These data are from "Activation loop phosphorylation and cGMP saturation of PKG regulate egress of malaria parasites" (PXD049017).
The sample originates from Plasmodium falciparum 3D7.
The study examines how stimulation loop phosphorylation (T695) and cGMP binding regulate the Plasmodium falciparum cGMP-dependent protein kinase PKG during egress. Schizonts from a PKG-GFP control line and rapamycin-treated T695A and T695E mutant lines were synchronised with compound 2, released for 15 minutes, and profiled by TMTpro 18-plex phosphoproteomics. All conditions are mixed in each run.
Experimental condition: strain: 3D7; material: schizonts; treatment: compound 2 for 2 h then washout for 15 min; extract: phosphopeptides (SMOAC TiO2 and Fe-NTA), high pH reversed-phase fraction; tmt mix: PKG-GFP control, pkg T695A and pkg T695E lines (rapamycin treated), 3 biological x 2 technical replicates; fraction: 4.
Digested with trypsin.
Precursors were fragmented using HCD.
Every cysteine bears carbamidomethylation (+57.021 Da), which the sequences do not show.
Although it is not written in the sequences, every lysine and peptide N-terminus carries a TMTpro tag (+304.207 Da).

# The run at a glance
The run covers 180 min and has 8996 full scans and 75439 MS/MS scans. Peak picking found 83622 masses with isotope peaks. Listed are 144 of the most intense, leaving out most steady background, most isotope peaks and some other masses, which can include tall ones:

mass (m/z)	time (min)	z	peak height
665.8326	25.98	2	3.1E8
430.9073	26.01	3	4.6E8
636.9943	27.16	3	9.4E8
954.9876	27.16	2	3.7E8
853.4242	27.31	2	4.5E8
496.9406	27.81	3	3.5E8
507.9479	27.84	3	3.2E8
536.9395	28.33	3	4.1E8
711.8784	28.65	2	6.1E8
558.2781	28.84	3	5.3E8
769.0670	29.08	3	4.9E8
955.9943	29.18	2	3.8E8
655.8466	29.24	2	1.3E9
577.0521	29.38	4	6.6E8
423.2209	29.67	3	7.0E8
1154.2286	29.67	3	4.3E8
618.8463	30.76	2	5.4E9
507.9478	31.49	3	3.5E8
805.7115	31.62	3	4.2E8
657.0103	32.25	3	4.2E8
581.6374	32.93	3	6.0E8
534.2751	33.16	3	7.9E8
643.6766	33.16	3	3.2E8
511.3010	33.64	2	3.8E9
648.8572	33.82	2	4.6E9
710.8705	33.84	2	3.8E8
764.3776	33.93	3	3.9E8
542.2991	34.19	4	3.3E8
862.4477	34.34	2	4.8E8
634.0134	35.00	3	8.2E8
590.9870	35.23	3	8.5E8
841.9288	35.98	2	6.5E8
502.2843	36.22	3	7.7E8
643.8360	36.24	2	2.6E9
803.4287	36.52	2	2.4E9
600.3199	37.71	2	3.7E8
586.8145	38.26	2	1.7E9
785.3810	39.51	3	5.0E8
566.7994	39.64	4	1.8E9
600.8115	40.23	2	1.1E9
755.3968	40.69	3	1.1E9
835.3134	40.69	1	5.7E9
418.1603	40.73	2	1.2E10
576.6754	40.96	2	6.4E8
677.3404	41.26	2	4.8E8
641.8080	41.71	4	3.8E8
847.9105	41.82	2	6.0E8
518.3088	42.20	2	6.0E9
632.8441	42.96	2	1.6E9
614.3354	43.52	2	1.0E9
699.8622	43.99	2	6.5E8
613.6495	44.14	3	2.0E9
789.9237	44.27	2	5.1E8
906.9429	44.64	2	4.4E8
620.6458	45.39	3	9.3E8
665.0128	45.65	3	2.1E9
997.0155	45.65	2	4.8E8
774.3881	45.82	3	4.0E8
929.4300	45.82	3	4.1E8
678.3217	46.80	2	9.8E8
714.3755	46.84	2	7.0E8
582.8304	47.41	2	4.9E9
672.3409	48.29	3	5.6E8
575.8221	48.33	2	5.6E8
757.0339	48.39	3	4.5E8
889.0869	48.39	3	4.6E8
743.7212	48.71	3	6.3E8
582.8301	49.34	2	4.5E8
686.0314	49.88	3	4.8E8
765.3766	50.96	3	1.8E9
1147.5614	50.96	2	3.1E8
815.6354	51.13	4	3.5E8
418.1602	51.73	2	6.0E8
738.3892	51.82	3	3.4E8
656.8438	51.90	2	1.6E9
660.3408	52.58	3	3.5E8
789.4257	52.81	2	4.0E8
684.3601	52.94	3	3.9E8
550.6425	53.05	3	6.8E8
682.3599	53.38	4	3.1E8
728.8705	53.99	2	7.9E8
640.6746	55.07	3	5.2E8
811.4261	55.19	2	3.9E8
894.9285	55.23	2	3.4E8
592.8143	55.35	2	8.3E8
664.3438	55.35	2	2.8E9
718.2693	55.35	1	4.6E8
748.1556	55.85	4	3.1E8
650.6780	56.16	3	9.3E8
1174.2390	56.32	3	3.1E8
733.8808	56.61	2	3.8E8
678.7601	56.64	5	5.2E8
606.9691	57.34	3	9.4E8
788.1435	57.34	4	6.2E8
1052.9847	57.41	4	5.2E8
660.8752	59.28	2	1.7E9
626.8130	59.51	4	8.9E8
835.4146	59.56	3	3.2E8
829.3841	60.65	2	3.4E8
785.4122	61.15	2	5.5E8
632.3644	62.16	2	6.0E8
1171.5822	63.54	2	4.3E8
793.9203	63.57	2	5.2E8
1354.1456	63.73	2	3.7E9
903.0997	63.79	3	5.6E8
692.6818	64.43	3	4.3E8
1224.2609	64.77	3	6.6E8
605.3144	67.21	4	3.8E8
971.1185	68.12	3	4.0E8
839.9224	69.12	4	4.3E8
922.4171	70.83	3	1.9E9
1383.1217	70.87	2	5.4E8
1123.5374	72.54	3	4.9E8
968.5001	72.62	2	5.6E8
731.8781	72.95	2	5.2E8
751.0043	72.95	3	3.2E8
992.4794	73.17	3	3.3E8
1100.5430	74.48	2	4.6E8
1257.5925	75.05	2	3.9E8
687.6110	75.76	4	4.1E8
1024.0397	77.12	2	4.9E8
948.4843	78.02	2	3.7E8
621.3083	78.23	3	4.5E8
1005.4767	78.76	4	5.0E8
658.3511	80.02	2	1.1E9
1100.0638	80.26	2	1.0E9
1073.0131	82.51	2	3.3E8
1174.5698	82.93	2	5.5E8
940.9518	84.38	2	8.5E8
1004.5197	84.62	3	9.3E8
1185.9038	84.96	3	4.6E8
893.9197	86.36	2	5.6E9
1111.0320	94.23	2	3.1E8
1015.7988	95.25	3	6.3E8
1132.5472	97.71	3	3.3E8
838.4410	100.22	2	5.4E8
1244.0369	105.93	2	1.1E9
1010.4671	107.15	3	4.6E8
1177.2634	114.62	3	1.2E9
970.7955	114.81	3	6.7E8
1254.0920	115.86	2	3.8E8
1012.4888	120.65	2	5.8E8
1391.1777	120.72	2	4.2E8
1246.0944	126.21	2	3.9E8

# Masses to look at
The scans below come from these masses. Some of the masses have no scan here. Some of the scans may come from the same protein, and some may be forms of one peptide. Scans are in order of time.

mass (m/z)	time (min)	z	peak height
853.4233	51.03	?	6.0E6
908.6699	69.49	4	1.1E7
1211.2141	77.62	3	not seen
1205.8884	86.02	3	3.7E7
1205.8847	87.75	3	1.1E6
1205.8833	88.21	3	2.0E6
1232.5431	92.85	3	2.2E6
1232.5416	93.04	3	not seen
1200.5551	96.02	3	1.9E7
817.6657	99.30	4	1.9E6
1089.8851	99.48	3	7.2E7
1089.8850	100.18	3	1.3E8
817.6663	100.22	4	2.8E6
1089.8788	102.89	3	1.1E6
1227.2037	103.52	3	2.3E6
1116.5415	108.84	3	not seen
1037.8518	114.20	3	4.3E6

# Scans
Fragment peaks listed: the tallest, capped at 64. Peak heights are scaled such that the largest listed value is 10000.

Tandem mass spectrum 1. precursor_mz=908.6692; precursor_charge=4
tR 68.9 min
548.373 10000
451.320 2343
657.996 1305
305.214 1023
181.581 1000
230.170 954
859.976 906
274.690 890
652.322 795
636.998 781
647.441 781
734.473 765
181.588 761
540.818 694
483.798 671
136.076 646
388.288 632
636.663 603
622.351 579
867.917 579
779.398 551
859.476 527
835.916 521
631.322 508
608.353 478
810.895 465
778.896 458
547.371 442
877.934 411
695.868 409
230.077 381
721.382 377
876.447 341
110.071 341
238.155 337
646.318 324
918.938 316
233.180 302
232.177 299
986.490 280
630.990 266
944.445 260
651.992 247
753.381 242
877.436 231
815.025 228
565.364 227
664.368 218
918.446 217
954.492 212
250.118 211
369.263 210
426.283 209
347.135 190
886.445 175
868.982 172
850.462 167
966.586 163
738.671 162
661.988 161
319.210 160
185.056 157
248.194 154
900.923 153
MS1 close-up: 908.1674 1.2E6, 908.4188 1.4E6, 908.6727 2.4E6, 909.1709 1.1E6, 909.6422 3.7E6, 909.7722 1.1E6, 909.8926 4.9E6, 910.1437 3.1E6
Ions assigned:
136.08 Y immonium
230.08 ND internal
274.69 y2++
305.21 whole tag
369.26 b1++
426.28 b2++
451.32 y1+
483.80 b3++
540.82 b4++
548.37 y2+
622.35 b5++
647.44 y3+
695.87 b6++
734.47 y4+
753.38 b7++
810.90 b8++
867.92 b9++
966.59 b3+
Best hit: KNDNYM[+15.9949]DDNM[+15.9949]SIDDNDNY[+79.9663]SVPK (75%); else KNDNYM[+15.9949]DDNM[+15.9949]S[+79.9663]IDDNDNYSVPK (20%)
Localization is not certain.
From: RNA-binding protein, putative (PF3D7_0605100, C6KSP9)

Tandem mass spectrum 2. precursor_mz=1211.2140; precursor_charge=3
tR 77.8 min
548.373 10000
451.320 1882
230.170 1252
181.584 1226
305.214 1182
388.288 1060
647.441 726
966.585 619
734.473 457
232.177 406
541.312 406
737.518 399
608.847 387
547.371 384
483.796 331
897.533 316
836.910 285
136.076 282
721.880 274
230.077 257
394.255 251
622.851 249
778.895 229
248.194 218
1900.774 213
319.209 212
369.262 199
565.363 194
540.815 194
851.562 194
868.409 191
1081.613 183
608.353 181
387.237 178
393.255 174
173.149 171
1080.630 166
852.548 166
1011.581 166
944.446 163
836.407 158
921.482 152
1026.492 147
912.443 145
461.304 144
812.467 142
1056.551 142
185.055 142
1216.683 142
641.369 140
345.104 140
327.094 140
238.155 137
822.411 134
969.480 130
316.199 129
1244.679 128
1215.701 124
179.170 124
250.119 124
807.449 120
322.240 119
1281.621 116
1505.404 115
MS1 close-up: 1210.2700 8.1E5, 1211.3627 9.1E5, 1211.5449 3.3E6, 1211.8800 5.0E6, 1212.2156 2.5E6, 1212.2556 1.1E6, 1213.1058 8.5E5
Ions assigned:
136.08 Y immonium
230.08 ND internal
305.21 whole tag
345.10 DDN internal
369.26 b1++
451.32 y1+
483.80 b3++
540.82 b4++
548.37 y2+
647.44 y3+
734.47 y4+
737.52 b1+
851.56 b2+
897.53 y5+
966.59 b3+
1011.58 y6+
1080.63 b4+
Best hit: KNDNYM[+15.9949]DDNM[+15.9949]S[+79.9663]IDDNDNYSVPK (75%); else KNDNY[+79.9663]M[+15.9949]DDNM[+15.9949]SIDDNDNYSVPK (15%)
Localization is not certain.
From: RNA-binding protein, putative (PF3D7_0605100, C6KSP9)

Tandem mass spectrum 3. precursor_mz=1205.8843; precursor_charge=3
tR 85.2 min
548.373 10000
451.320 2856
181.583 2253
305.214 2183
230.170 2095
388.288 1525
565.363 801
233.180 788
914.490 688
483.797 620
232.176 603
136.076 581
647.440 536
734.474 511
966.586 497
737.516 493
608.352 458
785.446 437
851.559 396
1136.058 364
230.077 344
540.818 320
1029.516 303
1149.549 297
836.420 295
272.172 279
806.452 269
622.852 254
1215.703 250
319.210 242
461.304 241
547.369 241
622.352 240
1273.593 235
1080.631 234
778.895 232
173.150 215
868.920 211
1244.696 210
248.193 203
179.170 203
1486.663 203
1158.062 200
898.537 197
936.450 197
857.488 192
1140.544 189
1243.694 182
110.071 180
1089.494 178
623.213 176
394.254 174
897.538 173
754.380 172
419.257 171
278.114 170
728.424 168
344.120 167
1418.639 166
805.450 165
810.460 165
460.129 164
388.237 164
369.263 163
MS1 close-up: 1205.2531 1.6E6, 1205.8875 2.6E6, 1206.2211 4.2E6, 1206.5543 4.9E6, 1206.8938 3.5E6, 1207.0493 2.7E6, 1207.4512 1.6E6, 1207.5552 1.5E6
Ions assigned:
136.08 Y immonium
230.08 ND internal
278.11 NY internal
305.21 whole tag
344.12 NDN internal
369.26 b1++
451.32 y1+
460.13 DDND internal
483.80 b3++
540.82 b4++
548.37 y2+
622.35 b5++
622.85 b5++ isotope
647.44 y3+
734.47 y4+
737.52 b1+
851.56 b2+
897.54 y5+
898.54 y5+ isotope
966.59 b3+
1080.63 b4+
1215.70 a5+
1243.69 b5+
1244.70 b5+ isotope
Best hit: KNDNYMDDNM[+15.9949]S[+79.9663]IDDNDNYSVPK (45%); else KNDNYM[+15.9949]DDNMS[+79.9663]IDDNDNYSVPK (40%)
Localization is not certain.
From: RNA-binding protein, putative (PF3D7_0605100, C6KSP9)

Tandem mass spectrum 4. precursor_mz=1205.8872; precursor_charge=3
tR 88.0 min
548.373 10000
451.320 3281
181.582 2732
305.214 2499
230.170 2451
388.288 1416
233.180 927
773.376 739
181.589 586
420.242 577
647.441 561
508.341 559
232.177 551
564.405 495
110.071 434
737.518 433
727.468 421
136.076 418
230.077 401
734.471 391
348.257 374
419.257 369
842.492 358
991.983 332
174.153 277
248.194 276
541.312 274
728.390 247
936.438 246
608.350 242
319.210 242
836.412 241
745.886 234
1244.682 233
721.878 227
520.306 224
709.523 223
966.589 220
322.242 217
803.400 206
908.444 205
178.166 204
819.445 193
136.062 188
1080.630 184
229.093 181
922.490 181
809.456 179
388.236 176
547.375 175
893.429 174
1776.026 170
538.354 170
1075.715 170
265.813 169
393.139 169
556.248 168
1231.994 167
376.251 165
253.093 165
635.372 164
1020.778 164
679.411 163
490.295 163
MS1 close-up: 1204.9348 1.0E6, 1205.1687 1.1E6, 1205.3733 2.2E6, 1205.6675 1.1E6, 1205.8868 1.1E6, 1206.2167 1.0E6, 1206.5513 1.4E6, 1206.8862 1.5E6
Ions assigned:
136.08 Y immonium
305.21 whole tag
393.14 DNY internal
451.32 y1+
548.37 y2+
647.44 y3+
709.52 a1+
734.47 y4+
737.52 b1+
966.59 b3+
1080.63 b4+
Best hit: KNDNYM[+15.9949]DDNMS[+79.9663]IDDNDNYSVPK (30%); else KNDNY[+79.9663]M[+15.9949]DDNMSIDDNDNYSVPK (20%); else KNDNY[+79.9663]MDDNM[+15.9949]SIDDNDNYSVPK (20%); else KNDNYM[+15.9949]DDNMSIDDNDNY[+79.9663]SVPK (15%)
Localization is not certain.
From: RNA-binding protein, putative (PF3D7_0605100, C6KSP9)

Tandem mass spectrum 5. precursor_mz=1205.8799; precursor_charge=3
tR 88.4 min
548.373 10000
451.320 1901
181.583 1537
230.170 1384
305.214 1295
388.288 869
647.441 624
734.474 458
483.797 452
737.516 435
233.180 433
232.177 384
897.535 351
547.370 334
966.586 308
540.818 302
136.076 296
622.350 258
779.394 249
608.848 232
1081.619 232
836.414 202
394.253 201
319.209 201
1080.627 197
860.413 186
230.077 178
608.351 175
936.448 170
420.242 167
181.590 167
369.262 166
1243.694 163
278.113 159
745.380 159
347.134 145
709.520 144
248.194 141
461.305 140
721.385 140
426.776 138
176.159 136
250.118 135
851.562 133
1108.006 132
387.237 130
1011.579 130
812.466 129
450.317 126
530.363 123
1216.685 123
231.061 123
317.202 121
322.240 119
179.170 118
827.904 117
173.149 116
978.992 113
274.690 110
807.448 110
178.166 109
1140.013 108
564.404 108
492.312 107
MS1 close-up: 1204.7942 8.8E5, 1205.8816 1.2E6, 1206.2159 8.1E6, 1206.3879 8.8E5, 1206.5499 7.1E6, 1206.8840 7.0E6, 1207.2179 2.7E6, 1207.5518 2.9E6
Ions assigned:
136.08 Y immonium
230.08 ND internal
231.06 DD internal
250.12 NY-CO internal
274.69 y2++
278.11 NY internal
305.21 whole tag
369.26 b1++
451.32 y1+
483.80 b3++
530.36 y2-H2O+
540.82 b4++
548.37 y2+
622.35 b5++
647.44 y3+
709.52 a1+
734.47 y4+
737.52 b1+
745.38 b7++
851.56 b2+
897.54 y5+
966.59 b3+
1011.58 y6+
1080.63 b4+
1243.69 b5+
Best hit: KNDNYMDDNM[+15.9949]S[+79.9663]IDDNDNYSVPK (80%); else KNDNYM[+15.9949]DDNMS[+79.9663]IDDNDNYSVPK (10%)
Localization is not certain.
From: RNA-binding protein, putative (PF3D7_0605100, C6KSP9)

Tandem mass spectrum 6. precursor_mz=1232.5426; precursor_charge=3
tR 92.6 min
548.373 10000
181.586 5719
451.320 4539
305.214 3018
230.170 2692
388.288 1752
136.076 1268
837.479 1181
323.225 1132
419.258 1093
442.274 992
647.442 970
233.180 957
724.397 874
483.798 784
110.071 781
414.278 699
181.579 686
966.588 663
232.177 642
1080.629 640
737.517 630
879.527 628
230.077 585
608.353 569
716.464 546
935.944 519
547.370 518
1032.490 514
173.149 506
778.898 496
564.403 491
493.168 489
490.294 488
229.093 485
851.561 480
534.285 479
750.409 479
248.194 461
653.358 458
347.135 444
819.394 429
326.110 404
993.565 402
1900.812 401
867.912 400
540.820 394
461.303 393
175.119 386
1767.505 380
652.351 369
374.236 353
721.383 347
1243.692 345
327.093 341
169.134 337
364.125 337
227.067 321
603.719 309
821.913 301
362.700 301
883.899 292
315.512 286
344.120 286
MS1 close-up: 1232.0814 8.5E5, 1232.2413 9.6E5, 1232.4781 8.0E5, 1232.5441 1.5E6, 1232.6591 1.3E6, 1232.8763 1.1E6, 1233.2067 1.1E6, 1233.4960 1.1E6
Ions assigned:
136.08 Y immonium
305.21 whole tag
344.12 NDN internal
364.13 S[+79.9663]VP internal
451.32 y1+
483.80 b3++
540.82 b4++
548.37 y2+
647.44 y3+
716.46 y4-H3PO4+
737.52 b1+
851.56 b2+
867.91 b9++
879.53 y5-H3PO4+
966.59 b3+
993.57 y6-H3PO4+
1080.63 b4+
1243.69 b5+
Best hit: KNDNYM[+15.9949]DDNMS[+79.9663]IDDNDNYS[+79.9663]VPK (99%)
From: RNA-binding protein, putative (PF3D7_0605100, C6KSP9)

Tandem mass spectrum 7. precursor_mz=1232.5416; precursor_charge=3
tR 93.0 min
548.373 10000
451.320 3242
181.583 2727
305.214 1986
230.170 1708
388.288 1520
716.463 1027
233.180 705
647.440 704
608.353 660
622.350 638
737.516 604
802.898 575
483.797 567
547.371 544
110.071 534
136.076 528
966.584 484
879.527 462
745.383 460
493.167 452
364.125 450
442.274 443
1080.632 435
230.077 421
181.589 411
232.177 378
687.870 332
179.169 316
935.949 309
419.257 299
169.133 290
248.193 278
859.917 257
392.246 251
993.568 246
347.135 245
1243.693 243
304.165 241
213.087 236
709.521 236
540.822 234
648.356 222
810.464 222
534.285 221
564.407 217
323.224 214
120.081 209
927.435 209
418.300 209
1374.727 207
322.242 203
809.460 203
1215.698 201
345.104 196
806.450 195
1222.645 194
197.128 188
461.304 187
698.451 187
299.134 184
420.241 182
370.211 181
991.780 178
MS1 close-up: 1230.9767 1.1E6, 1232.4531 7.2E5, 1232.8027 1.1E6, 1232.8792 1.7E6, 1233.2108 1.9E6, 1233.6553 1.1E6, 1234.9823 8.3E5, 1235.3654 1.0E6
The same precursor as scan 6 and at about the same time. A modification may sit on another residue here, which would move the fragments between the two sites. Recurring here: scan 6's b3+, b3++, b4+, b4++, b5+, y1+, y2+ and y3+.
Ions assigned:
136.08 Y immonium
169.13 VP-CO internal
197.13 VP internal
230.08 ND internal
305.21 whole tag
345.10 DDN internal
364.13 S[+79.9663]VP internal
451.32 y1+
483.80 b3++
540.82 b4++
548.37 y2+
622.35 b5++
647.44 y3+
687.87 b6++
709.52 a1+
716.46 y4-H3PO4+
737.52 b1+
745.38 b7++
802.90 b8++
859.92 b9++
879.53 y5-H3PO4+
966.58 b3+
993.57 y6-H3PO4+
1080.63 b4+
1215.70 a5+
1222.65 y8-H3PO4+
1243.69 b5+
1374.73 b6+
Best hit: KNDNYMDDNM[+15.9949]S[+79.9663]IDDNDNYS[+79.9663]VPK (99%)
From: RNA-binding protein, putative (PF3D7_0605100, C6KSP9)

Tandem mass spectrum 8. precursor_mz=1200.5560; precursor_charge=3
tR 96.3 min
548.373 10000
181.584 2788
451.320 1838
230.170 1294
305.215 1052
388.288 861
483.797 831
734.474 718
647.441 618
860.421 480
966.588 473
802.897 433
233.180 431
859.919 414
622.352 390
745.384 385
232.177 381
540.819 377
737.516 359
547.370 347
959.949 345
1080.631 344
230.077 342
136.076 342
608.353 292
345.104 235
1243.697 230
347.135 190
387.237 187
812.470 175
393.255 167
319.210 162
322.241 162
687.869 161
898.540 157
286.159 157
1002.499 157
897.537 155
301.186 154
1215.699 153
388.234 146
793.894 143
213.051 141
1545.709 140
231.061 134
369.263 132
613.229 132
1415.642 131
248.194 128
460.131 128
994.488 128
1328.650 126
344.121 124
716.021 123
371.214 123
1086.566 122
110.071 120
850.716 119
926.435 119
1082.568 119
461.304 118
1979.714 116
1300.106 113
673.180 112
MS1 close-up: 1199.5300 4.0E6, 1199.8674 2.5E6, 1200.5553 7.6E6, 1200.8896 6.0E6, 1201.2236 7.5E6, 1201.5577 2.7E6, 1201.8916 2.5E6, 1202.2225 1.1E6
Against scan 7, the neutral mass is about 95.96 Da lighter. The peaks in common include scan 7's b5++, b6++, b7++, b8++, b9++, y1+, y2+ and y3+.
Ions assigned:
136.08 Y immonium
230.08 ND internal
231.06 DD internal
305.22 whole tag
344.12 NDN internal
345.10 DDN internal
369.26 b1++
451.32 y1+
460.13 DDND internal
483.80 b3++
540.82 b4++
548.37 y2+
622.35 b5++
647.44 y3+
687.87 b6++
734.47 y4+
737.52 b1+
745.38 b7++
793.89 b8-H2O++
802.90 b8++
859.92 b9++
860.42 b9++ isotope
897.54 y5+
898.54 y5+ isotope
959.95 b11-H3PO4++
966.59 b3+
1080.63 b4+
1215.70 a5+
1243.70 b5+
Best hit: KNDNYMDDNMS[+79.9663]IDDNDNYSVPK (98%)
From: RNA-binding protein, putative (PF3D7_0605100, C6KSP9)

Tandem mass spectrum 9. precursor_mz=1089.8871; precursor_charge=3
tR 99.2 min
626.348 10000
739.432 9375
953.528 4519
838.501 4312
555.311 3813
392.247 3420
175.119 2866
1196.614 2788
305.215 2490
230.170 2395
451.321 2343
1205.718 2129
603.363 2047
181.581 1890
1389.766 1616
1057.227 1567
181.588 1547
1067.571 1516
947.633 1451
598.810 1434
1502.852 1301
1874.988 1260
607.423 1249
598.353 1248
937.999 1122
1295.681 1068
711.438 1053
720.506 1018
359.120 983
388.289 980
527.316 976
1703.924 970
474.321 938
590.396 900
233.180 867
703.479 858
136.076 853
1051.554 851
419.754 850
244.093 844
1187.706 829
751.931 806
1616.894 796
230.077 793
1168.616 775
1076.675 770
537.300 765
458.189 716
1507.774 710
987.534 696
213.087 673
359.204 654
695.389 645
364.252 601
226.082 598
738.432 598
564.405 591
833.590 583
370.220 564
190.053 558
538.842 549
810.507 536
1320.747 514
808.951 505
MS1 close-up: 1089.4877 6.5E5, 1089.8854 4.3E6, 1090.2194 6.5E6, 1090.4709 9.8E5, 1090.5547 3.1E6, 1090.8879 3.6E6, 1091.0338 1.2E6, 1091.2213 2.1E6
Ions assigned:
136.08 Y immonium
175.12 y1+
226.08 NE-H2O internal
230.08 DN internal
244.09 NE internal
305.22 whole tag
359.12 DNE internal
364.25 a1+
392.25 b1+
458.19 VDNE internal
474.32 y5++
527.32 a2+
537.30 b2-H2O+
538.84 y6++
555.31 b2+
590.40 y2-NH3+
598.35 a3+
603.36 y7++
607.42 y2+
626.35 b3+
695.39 y9-H3PO4++
703.48 y3-NH3+
711.44 a4+
720.51 y3+
739.43 b4+
751.93 y10-H3PO4++
808.95 y11-H3PO4++
810.51 a5+
833.59 y4+
838.50 b5+
938.00 y14-H3PO4++
947.63 y5+
953.53 b6+
987.53 y15-H3PO4++
1057.23 precursor-H3PO4+++
1067.57 b7+
1076.68 y6+
1168.62 a8+
1187.71 y7-H2O+
1196.61 b8+
1205.72 y7+
1295.68 b9+
1320.75 y8+
1389.77 y9-H3PO4+
1502.85 y10-H3PO4+
1616.89 y11-H3PO4+
1703.92 y12-H3PO4+
1874.99 y14-H3PO4+
Best hit: SYALVDNEVGNSNIS[+79.9663]DEENIIKR (99%)
From: RNA-binding protein, putative (PF3D7_0605100, C6KSP9)

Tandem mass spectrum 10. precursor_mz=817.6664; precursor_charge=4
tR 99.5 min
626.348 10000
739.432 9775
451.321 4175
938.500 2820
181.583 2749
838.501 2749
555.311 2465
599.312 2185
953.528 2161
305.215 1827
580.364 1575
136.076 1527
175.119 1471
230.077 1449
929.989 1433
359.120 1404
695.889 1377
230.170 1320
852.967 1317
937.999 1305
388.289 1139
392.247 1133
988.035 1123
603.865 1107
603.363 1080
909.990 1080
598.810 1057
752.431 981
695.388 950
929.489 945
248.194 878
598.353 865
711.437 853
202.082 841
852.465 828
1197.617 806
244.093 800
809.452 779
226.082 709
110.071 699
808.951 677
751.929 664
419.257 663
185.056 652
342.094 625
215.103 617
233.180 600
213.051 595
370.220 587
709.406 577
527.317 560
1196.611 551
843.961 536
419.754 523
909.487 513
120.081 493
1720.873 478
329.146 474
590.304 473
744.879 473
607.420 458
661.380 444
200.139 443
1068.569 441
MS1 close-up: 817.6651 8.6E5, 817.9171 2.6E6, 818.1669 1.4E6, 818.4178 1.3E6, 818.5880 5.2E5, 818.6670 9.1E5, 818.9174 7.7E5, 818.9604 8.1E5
Same neutral mass as scan 9, at another charge and at about the same time. Shared peaks include scan 9's b3+, b4+, b5+, b6+, b8+, y1+, y2+ and y7++.
Ions assigned:
136.08 Y immonium
175.12 y1+
202.08 NS internal
215.10 VD internal
226.08 NE-H2O internal
230.08 DN internal
244.09 NE internal
305.22 whole tag
329.15 VDN internal
359.12 DNE internal
392.25 b1+
527.32 a2+
555.31 b2+
598.35 a3+
603.36 y7++
603.87 y7++ isotope
607.42 y2+
626.35 b3+
695.39 y9-H3PO4++
695.89 y9-H3PO4++ isotope
711.44 a4+
739.43 b4+
751.93 y10-H3PO4++
752.43 y10-H3PO4++ isotope
808.95 y11-H3PO4++
809.45 y11-H3PO4++ isotope
838.50 b5+
852.47 y12-H3PO4++
852.97 y12-H3PO4++ isotope
909.49 y13-H3PO4++
909.99 y13-H3PO4++ isotope
938.00 y14-H3PO4++
938.50 y14-H3PO4++ isotope
953.53 b6+
1196.61 b8+
1197.62 b8+ isotope
Best hit: SYALVDNEVGNSNIS[+79.9663]DEENIIKR (99%)
From: RNA-binding protein, putative (PF3D7_0605100, C6KSP9)

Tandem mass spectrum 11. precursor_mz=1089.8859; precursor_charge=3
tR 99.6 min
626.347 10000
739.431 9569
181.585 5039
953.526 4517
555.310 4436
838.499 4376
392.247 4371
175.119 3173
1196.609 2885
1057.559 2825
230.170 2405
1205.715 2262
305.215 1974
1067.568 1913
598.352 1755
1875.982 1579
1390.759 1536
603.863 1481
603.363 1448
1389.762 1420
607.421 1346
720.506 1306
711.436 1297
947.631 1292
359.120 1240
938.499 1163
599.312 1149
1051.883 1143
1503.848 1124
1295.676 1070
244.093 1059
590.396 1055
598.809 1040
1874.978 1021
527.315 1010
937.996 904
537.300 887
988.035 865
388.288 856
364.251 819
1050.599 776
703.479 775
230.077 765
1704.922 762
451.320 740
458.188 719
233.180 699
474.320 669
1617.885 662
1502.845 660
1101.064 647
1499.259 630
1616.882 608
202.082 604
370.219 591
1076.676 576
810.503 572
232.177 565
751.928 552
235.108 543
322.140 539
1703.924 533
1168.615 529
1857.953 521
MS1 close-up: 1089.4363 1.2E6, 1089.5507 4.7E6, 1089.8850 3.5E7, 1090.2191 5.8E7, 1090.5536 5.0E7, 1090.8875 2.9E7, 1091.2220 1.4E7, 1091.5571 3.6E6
Same neutral mass as scan 10, at another charge and at about the same time. Recurring here: that scan's b3+, b4+, b5+, b6+, b8+, y1+, y2+ and y7++.
Ions assigned:
175.12 y1+
202.08 NS internal
230.08 DN internal
235.11 YA internal
244.09 NE internal
305.22 whole tag
359.12 DNE internal
364.25 a1+
392.25 b1+
458.19 VDNE internal
474.32 y5++
527.32 a2+
537.30 b2-H2O+
555.31 b2+
590.40 y2-NH3+
598.35 a3+
603.36 y7++
603.86 y7++ isotope
607.42 y2+
626.35 b3+
703.48 y3-NH3+
711.44 a4+
720.51 y3+
739.43 b4+
751.93 y10-H3PO4++
810.50 a5+
838.50 b5+
938.00 y14-H3PO4++
938.50 y14-H3PO4++ isotope
947.63 y5+
953.53 b6+
1067.57 b7+
1076.68 y6+
1168.62 a8+
1196.61 b8+
1205.72 y7+
1295.68 b9+
1389.76 y9-H3PO4+
1390.76 y9-H3PO4+ isotope
1502.85 y10-H3PO4+
1503.85 y10-H3PO4+ isotope
1616.88 y11-H3PO4+
1617.89 y11-H3PO4+ isotope
1703.92 y12-H3PO4+
1704.92 y12-H3PO4+ isotope
1874.98 y14-H3PO4+
1875.98 y14-H3PO4+ isotope
Best hit: SYALVDNEVGNSNIS[+79.9663]DEENIIKR (98%)
From: RNA-binding protein, putative (PF3D7_0605100, C6KSP9)

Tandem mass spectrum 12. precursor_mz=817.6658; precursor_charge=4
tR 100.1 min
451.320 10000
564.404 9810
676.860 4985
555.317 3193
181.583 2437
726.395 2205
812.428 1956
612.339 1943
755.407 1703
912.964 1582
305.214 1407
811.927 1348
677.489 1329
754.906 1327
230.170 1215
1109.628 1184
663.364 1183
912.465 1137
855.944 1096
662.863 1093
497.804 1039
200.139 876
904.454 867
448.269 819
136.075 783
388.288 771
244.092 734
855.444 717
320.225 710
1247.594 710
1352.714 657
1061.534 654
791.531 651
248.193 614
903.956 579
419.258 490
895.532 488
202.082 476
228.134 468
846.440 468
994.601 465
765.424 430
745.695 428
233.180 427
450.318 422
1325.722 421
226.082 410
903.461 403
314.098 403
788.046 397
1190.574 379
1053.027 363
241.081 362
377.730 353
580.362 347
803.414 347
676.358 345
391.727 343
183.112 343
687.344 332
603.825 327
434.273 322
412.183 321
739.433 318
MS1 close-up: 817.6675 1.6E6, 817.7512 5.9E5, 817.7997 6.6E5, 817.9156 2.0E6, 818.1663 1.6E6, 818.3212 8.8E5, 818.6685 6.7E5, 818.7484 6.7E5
Ions assigned:
136.08 Y immonium
200.14 NI-CO internal
202.08 NS internal
226.08 NE-H2O internal
228.13 NI internal
244.09 NE internal
305.21 whole tag
391.73 b4++
448.27 b5++
451.32 y1+
497.80 b6++
555.32 b7++
564.40 y2+
603.83 b8-NH3++
612.34 b8++
676.86 b9++
677.49 y3+
726.40 b10++
754.91 b11++
755.41 b11++ isotope
765.42 b4-NH3+
791.53 y4+
803.41 b12-NH3++
811.93 b12++
812.43 b12++ isotope
846.44 b13-H2O++
855.44 b13++
855.94 b13++ isotope
895.53 b5+
903.46 b14-H2O++
903.96 b14-NH3++
904.45 b14-NH3++ isotope
912.47 b14++
912.96 b14++ isotope
994.60 b6+
1109.63 b7+
1352.71 b9+
Best hit: RSYALVDNEVGNSNIS[+79.9663]DEENIIK (70%); else RSYALVDNEVGNS[+79.9663]NISDEENIIK (25%)
Localization is not certain.
From: RNA-binding protein, putative (PF3D7_0605100, C6KSP9)

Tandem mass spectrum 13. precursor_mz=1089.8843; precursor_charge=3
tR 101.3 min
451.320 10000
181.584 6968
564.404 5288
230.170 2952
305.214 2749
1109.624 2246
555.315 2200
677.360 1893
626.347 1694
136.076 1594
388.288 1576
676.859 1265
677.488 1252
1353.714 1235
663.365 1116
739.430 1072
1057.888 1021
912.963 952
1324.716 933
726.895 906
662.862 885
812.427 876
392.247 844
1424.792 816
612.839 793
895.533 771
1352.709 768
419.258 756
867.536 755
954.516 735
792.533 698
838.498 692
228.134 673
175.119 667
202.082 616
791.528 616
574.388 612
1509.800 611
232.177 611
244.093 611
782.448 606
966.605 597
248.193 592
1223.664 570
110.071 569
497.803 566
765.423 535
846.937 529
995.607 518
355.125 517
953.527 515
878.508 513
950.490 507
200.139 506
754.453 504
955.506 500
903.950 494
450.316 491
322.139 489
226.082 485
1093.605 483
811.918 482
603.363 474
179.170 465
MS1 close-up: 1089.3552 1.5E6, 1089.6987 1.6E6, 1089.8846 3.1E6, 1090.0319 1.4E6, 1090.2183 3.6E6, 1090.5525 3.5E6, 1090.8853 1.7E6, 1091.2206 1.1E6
Ions assigned:
136.08 Y immonium
305.21 whole tag
322.14 SYA internal
451.32 y1+
497.80 b6++
555.32 b7++
564.40 y2+
676.86 b9++
677.36 b9++ isotope
677.49 y3+
754.45 a4+
765.42 b4-NH3+
782.45 b4+
791.53 y4+
811.92 b12++
812.43 b12++ isotope
846.94 b13-NH3++
867.54 a5+
878.51 b5-NH3+
895.53 b5+
903.95 b14-NH3++
1109.62 b7+
1223.66 b8+
1324.72 a9+
1352.71 b9+
1353.71 b9+ isotope
Best hit: RSYALVDNEVGNSNIS[+79.9663]DEENIIK (75%); else RSYALVDNEVGNS[+79.9663]NISDEENIIK (25%)
Localization is not certain.
From: RNA-binding protein, putative (PF3D7_0605100, C6KSP9)

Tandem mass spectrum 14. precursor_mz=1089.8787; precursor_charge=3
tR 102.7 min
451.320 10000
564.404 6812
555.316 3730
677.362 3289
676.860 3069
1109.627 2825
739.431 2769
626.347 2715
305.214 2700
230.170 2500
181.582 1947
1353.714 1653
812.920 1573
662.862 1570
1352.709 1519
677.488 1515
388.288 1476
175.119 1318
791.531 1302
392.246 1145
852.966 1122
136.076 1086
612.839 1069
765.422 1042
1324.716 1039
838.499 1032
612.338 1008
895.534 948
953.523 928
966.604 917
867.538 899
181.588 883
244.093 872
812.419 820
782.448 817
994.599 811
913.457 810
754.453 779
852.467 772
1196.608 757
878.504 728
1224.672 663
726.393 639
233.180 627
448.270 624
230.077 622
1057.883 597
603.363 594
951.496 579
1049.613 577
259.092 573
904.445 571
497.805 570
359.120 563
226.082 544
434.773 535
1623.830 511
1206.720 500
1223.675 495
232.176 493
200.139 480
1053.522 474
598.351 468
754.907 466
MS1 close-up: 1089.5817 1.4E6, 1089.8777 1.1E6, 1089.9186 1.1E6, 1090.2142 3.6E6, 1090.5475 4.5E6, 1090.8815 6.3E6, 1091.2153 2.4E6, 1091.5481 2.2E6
Ions assigned:
136.08 Y immonium
226.08 NE-H2O internal
230.08 DN internal
244.09 NE internal
259.09 EE internal
305.21 whole tag
359.12 DNE internal
448.27 b5++
451.32 y1+
497.81 b6++
555.32 b7++
564.40 y2+
612.34 b8++
612.84 b8++ isotope
676.86 b9++
677.36 b9++ isotope
677.49 y3+
726.39 b10++
754.45 a4+
754.91 b11++
765.42 b4-NH3+
782.45 b4+
791.53 y4+
867.54 a5+
878.50 b5-NH3+
895.53 b5+
966.60 a6+
994.60 b6+
1049.61 y6+
1109.63 b7+
1223.68 b8+
1224.67 b8+ isotope
1324.72 a9+
1352.71 b9+
1353.71 b9+ isotope
Best hit: RSYALVDNEVGNSNIS[+79.9663]DEENIIK (65%); else RSYALVDNEVGNS[+79.9663]NISDEENIIK (25%)
Localization is not certain.
From: RNA-binding protein, putative (PF3D7_0605100, C6KSP9)

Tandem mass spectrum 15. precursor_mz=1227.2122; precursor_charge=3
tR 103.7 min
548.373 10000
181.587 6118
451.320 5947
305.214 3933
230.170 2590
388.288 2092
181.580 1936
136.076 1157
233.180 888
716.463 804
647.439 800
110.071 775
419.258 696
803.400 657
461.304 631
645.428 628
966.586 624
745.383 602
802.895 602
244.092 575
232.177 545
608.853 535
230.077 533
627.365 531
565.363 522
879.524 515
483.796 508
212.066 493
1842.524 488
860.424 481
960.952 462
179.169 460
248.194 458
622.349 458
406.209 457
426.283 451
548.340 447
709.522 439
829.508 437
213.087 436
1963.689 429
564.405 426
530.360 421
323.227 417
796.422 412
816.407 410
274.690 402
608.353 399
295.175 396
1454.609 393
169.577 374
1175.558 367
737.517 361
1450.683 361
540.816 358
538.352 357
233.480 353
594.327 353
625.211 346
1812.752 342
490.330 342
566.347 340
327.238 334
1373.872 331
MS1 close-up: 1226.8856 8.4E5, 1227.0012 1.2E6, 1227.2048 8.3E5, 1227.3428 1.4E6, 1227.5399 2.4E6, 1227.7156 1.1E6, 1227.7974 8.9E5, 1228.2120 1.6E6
Compared with scan 8, the neutral mass is about 79.97 Da heavier. Shared peaks include that scan's b3++, b4++, b5++, b7++, b8++, y1+, y2+ and y3+.
Ions assigned:
136.08 Y immonium
230.08 ND internal
274.69 y2++
305.21 whole tag
426.28 b2++
451.32 y1+
483.80 b3++
530.36 y2-H2O+
540.82 b4++
548.37 y2+
622.35 b5++
647.44 y3+
709.52 a1+
716.46 y4-H3PO4+
737.52 b1+
745.38 b7++
796.42 y4-H2O+
802.90 b8++
803.40 b8++ isotope
879.52 y5-H3PO4+
966.59 b3+
1812.75 y12-H2O+
Best hit: KNDNYMDDNMS[+79.9663]IDDNDNYS[+79.9663]VPK (95%)
From: RNA-binding protein, putative (PF3D7_0605100, C6KSP9)

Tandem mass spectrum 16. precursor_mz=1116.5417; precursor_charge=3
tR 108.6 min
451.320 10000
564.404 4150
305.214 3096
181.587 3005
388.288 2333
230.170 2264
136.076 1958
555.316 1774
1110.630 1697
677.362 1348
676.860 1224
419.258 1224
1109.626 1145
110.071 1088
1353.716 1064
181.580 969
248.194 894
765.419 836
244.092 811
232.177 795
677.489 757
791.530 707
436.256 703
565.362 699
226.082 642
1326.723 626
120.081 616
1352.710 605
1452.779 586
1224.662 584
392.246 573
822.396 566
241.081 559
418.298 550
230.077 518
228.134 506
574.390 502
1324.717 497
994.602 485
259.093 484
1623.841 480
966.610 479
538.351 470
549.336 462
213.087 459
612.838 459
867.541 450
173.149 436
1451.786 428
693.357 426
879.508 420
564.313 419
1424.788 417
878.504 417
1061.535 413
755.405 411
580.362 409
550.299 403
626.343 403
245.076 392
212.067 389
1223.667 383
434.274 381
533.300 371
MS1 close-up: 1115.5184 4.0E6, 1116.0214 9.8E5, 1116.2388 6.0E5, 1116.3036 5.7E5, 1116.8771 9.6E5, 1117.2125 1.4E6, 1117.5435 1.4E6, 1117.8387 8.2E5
Ions assigned:
136.08 Y immonium
305.21 whole tag
451.32 y1+
555.32 b7++
564.40 y2+
676.86 b9++
677.36 b9++ isotope
677.49 y3+
765.42 b4-NH3+
791.53 y4+
878.50 b5-NH3+
879.51 b5-NH3+ isotope
966.61 a6+
994.60 b6+
1109.63 b7+
1223.67 b8+
1324.72 a9+
1352.71 b9+
1451.79 b10+
1452.78 b10+ isotope
Best hit: RSYALVDNEVGNS[+79.9663]NIS[+79.9663]DEENIIK (90%)
From: RNA-binding protein, putative (PF3D7_0605100, C6KSP9)

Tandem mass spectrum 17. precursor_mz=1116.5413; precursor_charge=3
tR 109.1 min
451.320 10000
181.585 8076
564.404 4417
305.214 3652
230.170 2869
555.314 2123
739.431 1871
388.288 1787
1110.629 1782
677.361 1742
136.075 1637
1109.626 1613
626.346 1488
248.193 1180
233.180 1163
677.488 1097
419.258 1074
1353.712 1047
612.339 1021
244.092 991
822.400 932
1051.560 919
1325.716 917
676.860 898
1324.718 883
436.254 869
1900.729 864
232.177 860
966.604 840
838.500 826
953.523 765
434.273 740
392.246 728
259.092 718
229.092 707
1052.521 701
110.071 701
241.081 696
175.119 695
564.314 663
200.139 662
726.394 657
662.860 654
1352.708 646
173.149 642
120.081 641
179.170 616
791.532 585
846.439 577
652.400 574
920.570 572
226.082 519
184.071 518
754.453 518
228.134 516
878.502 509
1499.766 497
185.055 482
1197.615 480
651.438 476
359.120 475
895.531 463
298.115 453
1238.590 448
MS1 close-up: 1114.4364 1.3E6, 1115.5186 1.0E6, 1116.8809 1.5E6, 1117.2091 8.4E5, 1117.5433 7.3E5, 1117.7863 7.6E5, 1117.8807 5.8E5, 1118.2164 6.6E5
Same precursor as scan 16. Shared peaks include that scan's b7+, b7++, b9+, b9++, y1+, y2+, y3+ and y4+.
Ions assigned:
136.08 Y immonium
305.21 whole tag
359.12 DNE internal
451.32 y1+
555.31 b7++
564.40 y2+
612.34 b8++
676.86 b9++
677.49 y3+
726.39 b10++
791.53 y4+
846.44 b13-H3PO4++
878.50 b5-NH3+
895.53 b5+
920.57 y5+
1109.63 b7+
1110.63 b7+ isotope
1324.72 a9+
1325.72 a9+ isotope
1352.71 b9+
1353.71 b9+ isotope
Best hit: RSYALVDNEVGNS[+79.9663]NIS[+79.9663]DEENIIK (99%)
From: RNA-binding protein, putative (PF3D7_0605100, C6KSP9)

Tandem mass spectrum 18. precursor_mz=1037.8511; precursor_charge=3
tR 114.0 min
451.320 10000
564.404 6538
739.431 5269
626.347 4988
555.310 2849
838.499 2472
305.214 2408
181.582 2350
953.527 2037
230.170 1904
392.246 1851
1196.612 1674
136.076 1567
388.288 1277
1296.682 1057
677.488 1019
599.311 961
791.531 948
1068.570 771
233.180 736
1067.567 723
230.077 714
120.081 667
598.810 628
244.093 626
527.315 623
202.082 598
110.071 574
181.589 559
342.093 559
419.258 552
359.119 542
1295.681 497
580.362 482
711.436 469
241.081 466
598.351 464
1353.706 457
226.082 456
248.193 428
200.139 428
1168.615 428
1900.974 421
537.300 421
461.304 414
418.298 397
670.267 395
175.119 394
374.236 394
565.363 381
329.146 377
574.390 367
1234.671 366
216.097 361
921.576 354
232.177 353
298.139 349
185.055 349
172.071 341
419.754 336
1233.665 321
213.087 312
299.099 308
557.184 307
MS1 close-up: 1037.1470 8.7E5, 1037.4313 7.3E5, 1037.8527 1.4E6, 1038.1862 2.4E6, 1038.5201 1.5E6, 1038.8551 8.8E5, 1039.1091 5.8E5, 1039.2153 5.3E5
Relative to scan 11, this peptide measures about 156.10 Da lighter. Shared peaks include scan 11's b2+, b3+, b4+, b5+, b6+, b7+, b8+ and b9+. Moved by the same mass: that scan's y2+ to 451.32 (y1+ here), y3+ to 564.40 (y2+ here), y5+ to 791.53 (y4+ here).
Ions assigned:
136.08 Y immonium
172.07 GN internal
202.08 NS internal
216.10 NE-CO internal
226.08 NE-H2O internal
230.08 DN internal
244.09 NE internal
305.21 whole tag
329.15 VDN internal
359.12 DNE internal
392.25 b1+
451.32 y1+
527.32 a2+
537.30 b2-H2O+
555.31 b2+
564.40 y2+
598.35 a3+
626.35 b3+
677.49 y3+
711.44 a4+
739.43 b4+
791.53 y4+
838.50 b5+
953.53 b6+
1067.57 b7+
1068.57 b7+ isotope
1168.62 a8+
1196.61 b8+
1233.67 y8-H3PO4+
1234.67 y8-H3PO4+ isotope
1295.68 b9+
Best hit: SYALVDNEVGNSNIS[+79.9663]DEENIIK (80%); else SYALVDNEVGNS[+79.9663]NISDEENIIK (15%)
Localization is not certain.
From: RNA-binding protein, putative (PF3D7_0605100, C6KSP9)

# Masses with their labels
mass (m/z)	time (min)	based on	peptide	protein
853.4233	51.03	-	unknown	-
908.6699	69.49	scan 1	KNDNYM[+15.9949]DDNM[+15.9949]SIDDNDNY[+79.9663]SVPK (site uncertain)	RNA-binding protein, putative (C6KSP9)
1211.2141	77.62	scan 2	KNDNYM[+15.9949]DDNM[+15.9949]S[+79.9663]IDDNDNYSVPK (site uncertain)	RNA-binding protein, putative (C6KSP9)
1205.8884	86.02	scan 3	KNDNYMDDNM[+15.9949]S[+79.9663]IDDNDNYSVPK (site uncertain)	RNA-binding protein, putative (C6KSP9)
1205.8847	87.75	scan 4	KNDNYM[+15.9949]DDNMS[+79.9663]IDDNDNYSVPK (site uncertain)	RNA-binding protein, putative (C6KSP9)
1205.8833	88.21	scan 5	KNDNYMDDNM[+15.9949]S[+79.9663]IDDNDNYSVPK (site uncertain)	RNA-binding protein, putative (C6KSP9)
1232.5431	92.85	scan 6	KNDNYM[+15.9949]DDNMS[+79.9663]IDDNDNYS[+79.9663]VPK	RNA-binding protein, putative (C6KSP9)
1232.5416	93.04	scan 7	KNDNYMDDNM[+15.9949]S[+79.9663]IDDNDNYS[+79.9663]VPK	RNA-binding protein, putative (C6KSP9)
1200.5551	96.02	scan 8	KNDNYMDDNMS[+79.9663]IDDNDNYSVPK	RNA-binding protein, putative (C6KSP9)
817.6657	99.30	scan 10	SYALVDNEVGNSNIS[+79.9663]DEENIIKR	RNA-binding protein, putative (C6KSP9)
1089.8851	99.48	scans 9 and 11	SYALVDNEVGNSNIS[+79.9663]DEENIIKR	RNA-binding protein, putative (C6KSP9)
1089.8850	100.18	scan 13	RSYALVDNEVGNSNIS[+79.9663]DEENIIK (site uncertain)	RNA-binding protein, putative (C6KSP9)
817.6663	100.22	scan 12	RSYALVDNEVGNSNIS[+79.9663]DEENIIK (site uncertain)	RNA-binding protein, putative (C6KSP9)
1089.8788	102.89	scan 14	RSYALVDNEVGNSNIS[+79.9663]DEENIIK (site uncertain)	RNA-binding protein, putative (C6KSP9)
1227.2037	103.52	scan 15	KNDNYMDDNMS[+79.9663]IDDNDNYS[+79.9663]VPK	RNA-binding protein, putative (C6KSP9)
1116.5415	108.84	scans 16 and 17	RSYALVDNEVGNS[+79.9663]NIS[+79.9663]DEENIIK	RNA-binding protein, putative (C6KSP9)
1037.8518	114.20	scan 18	SYALVDNEVGNSNIS[+79.9663]DEENIIK (site uncertain)	RNA-binding protein, putative (C6KSP9)

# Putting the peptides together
- Scans 1, 2, 3, 4, 5, 6, 7, 8, 9, 10, 11, 12, 13, 14, 15, 16, 17 and 18: 4 peptides of RNA-binding protein, putative (PF3D7_0605100, C6KSP9). These scans cover residues 7-30 and 344-365 of its 755 residues.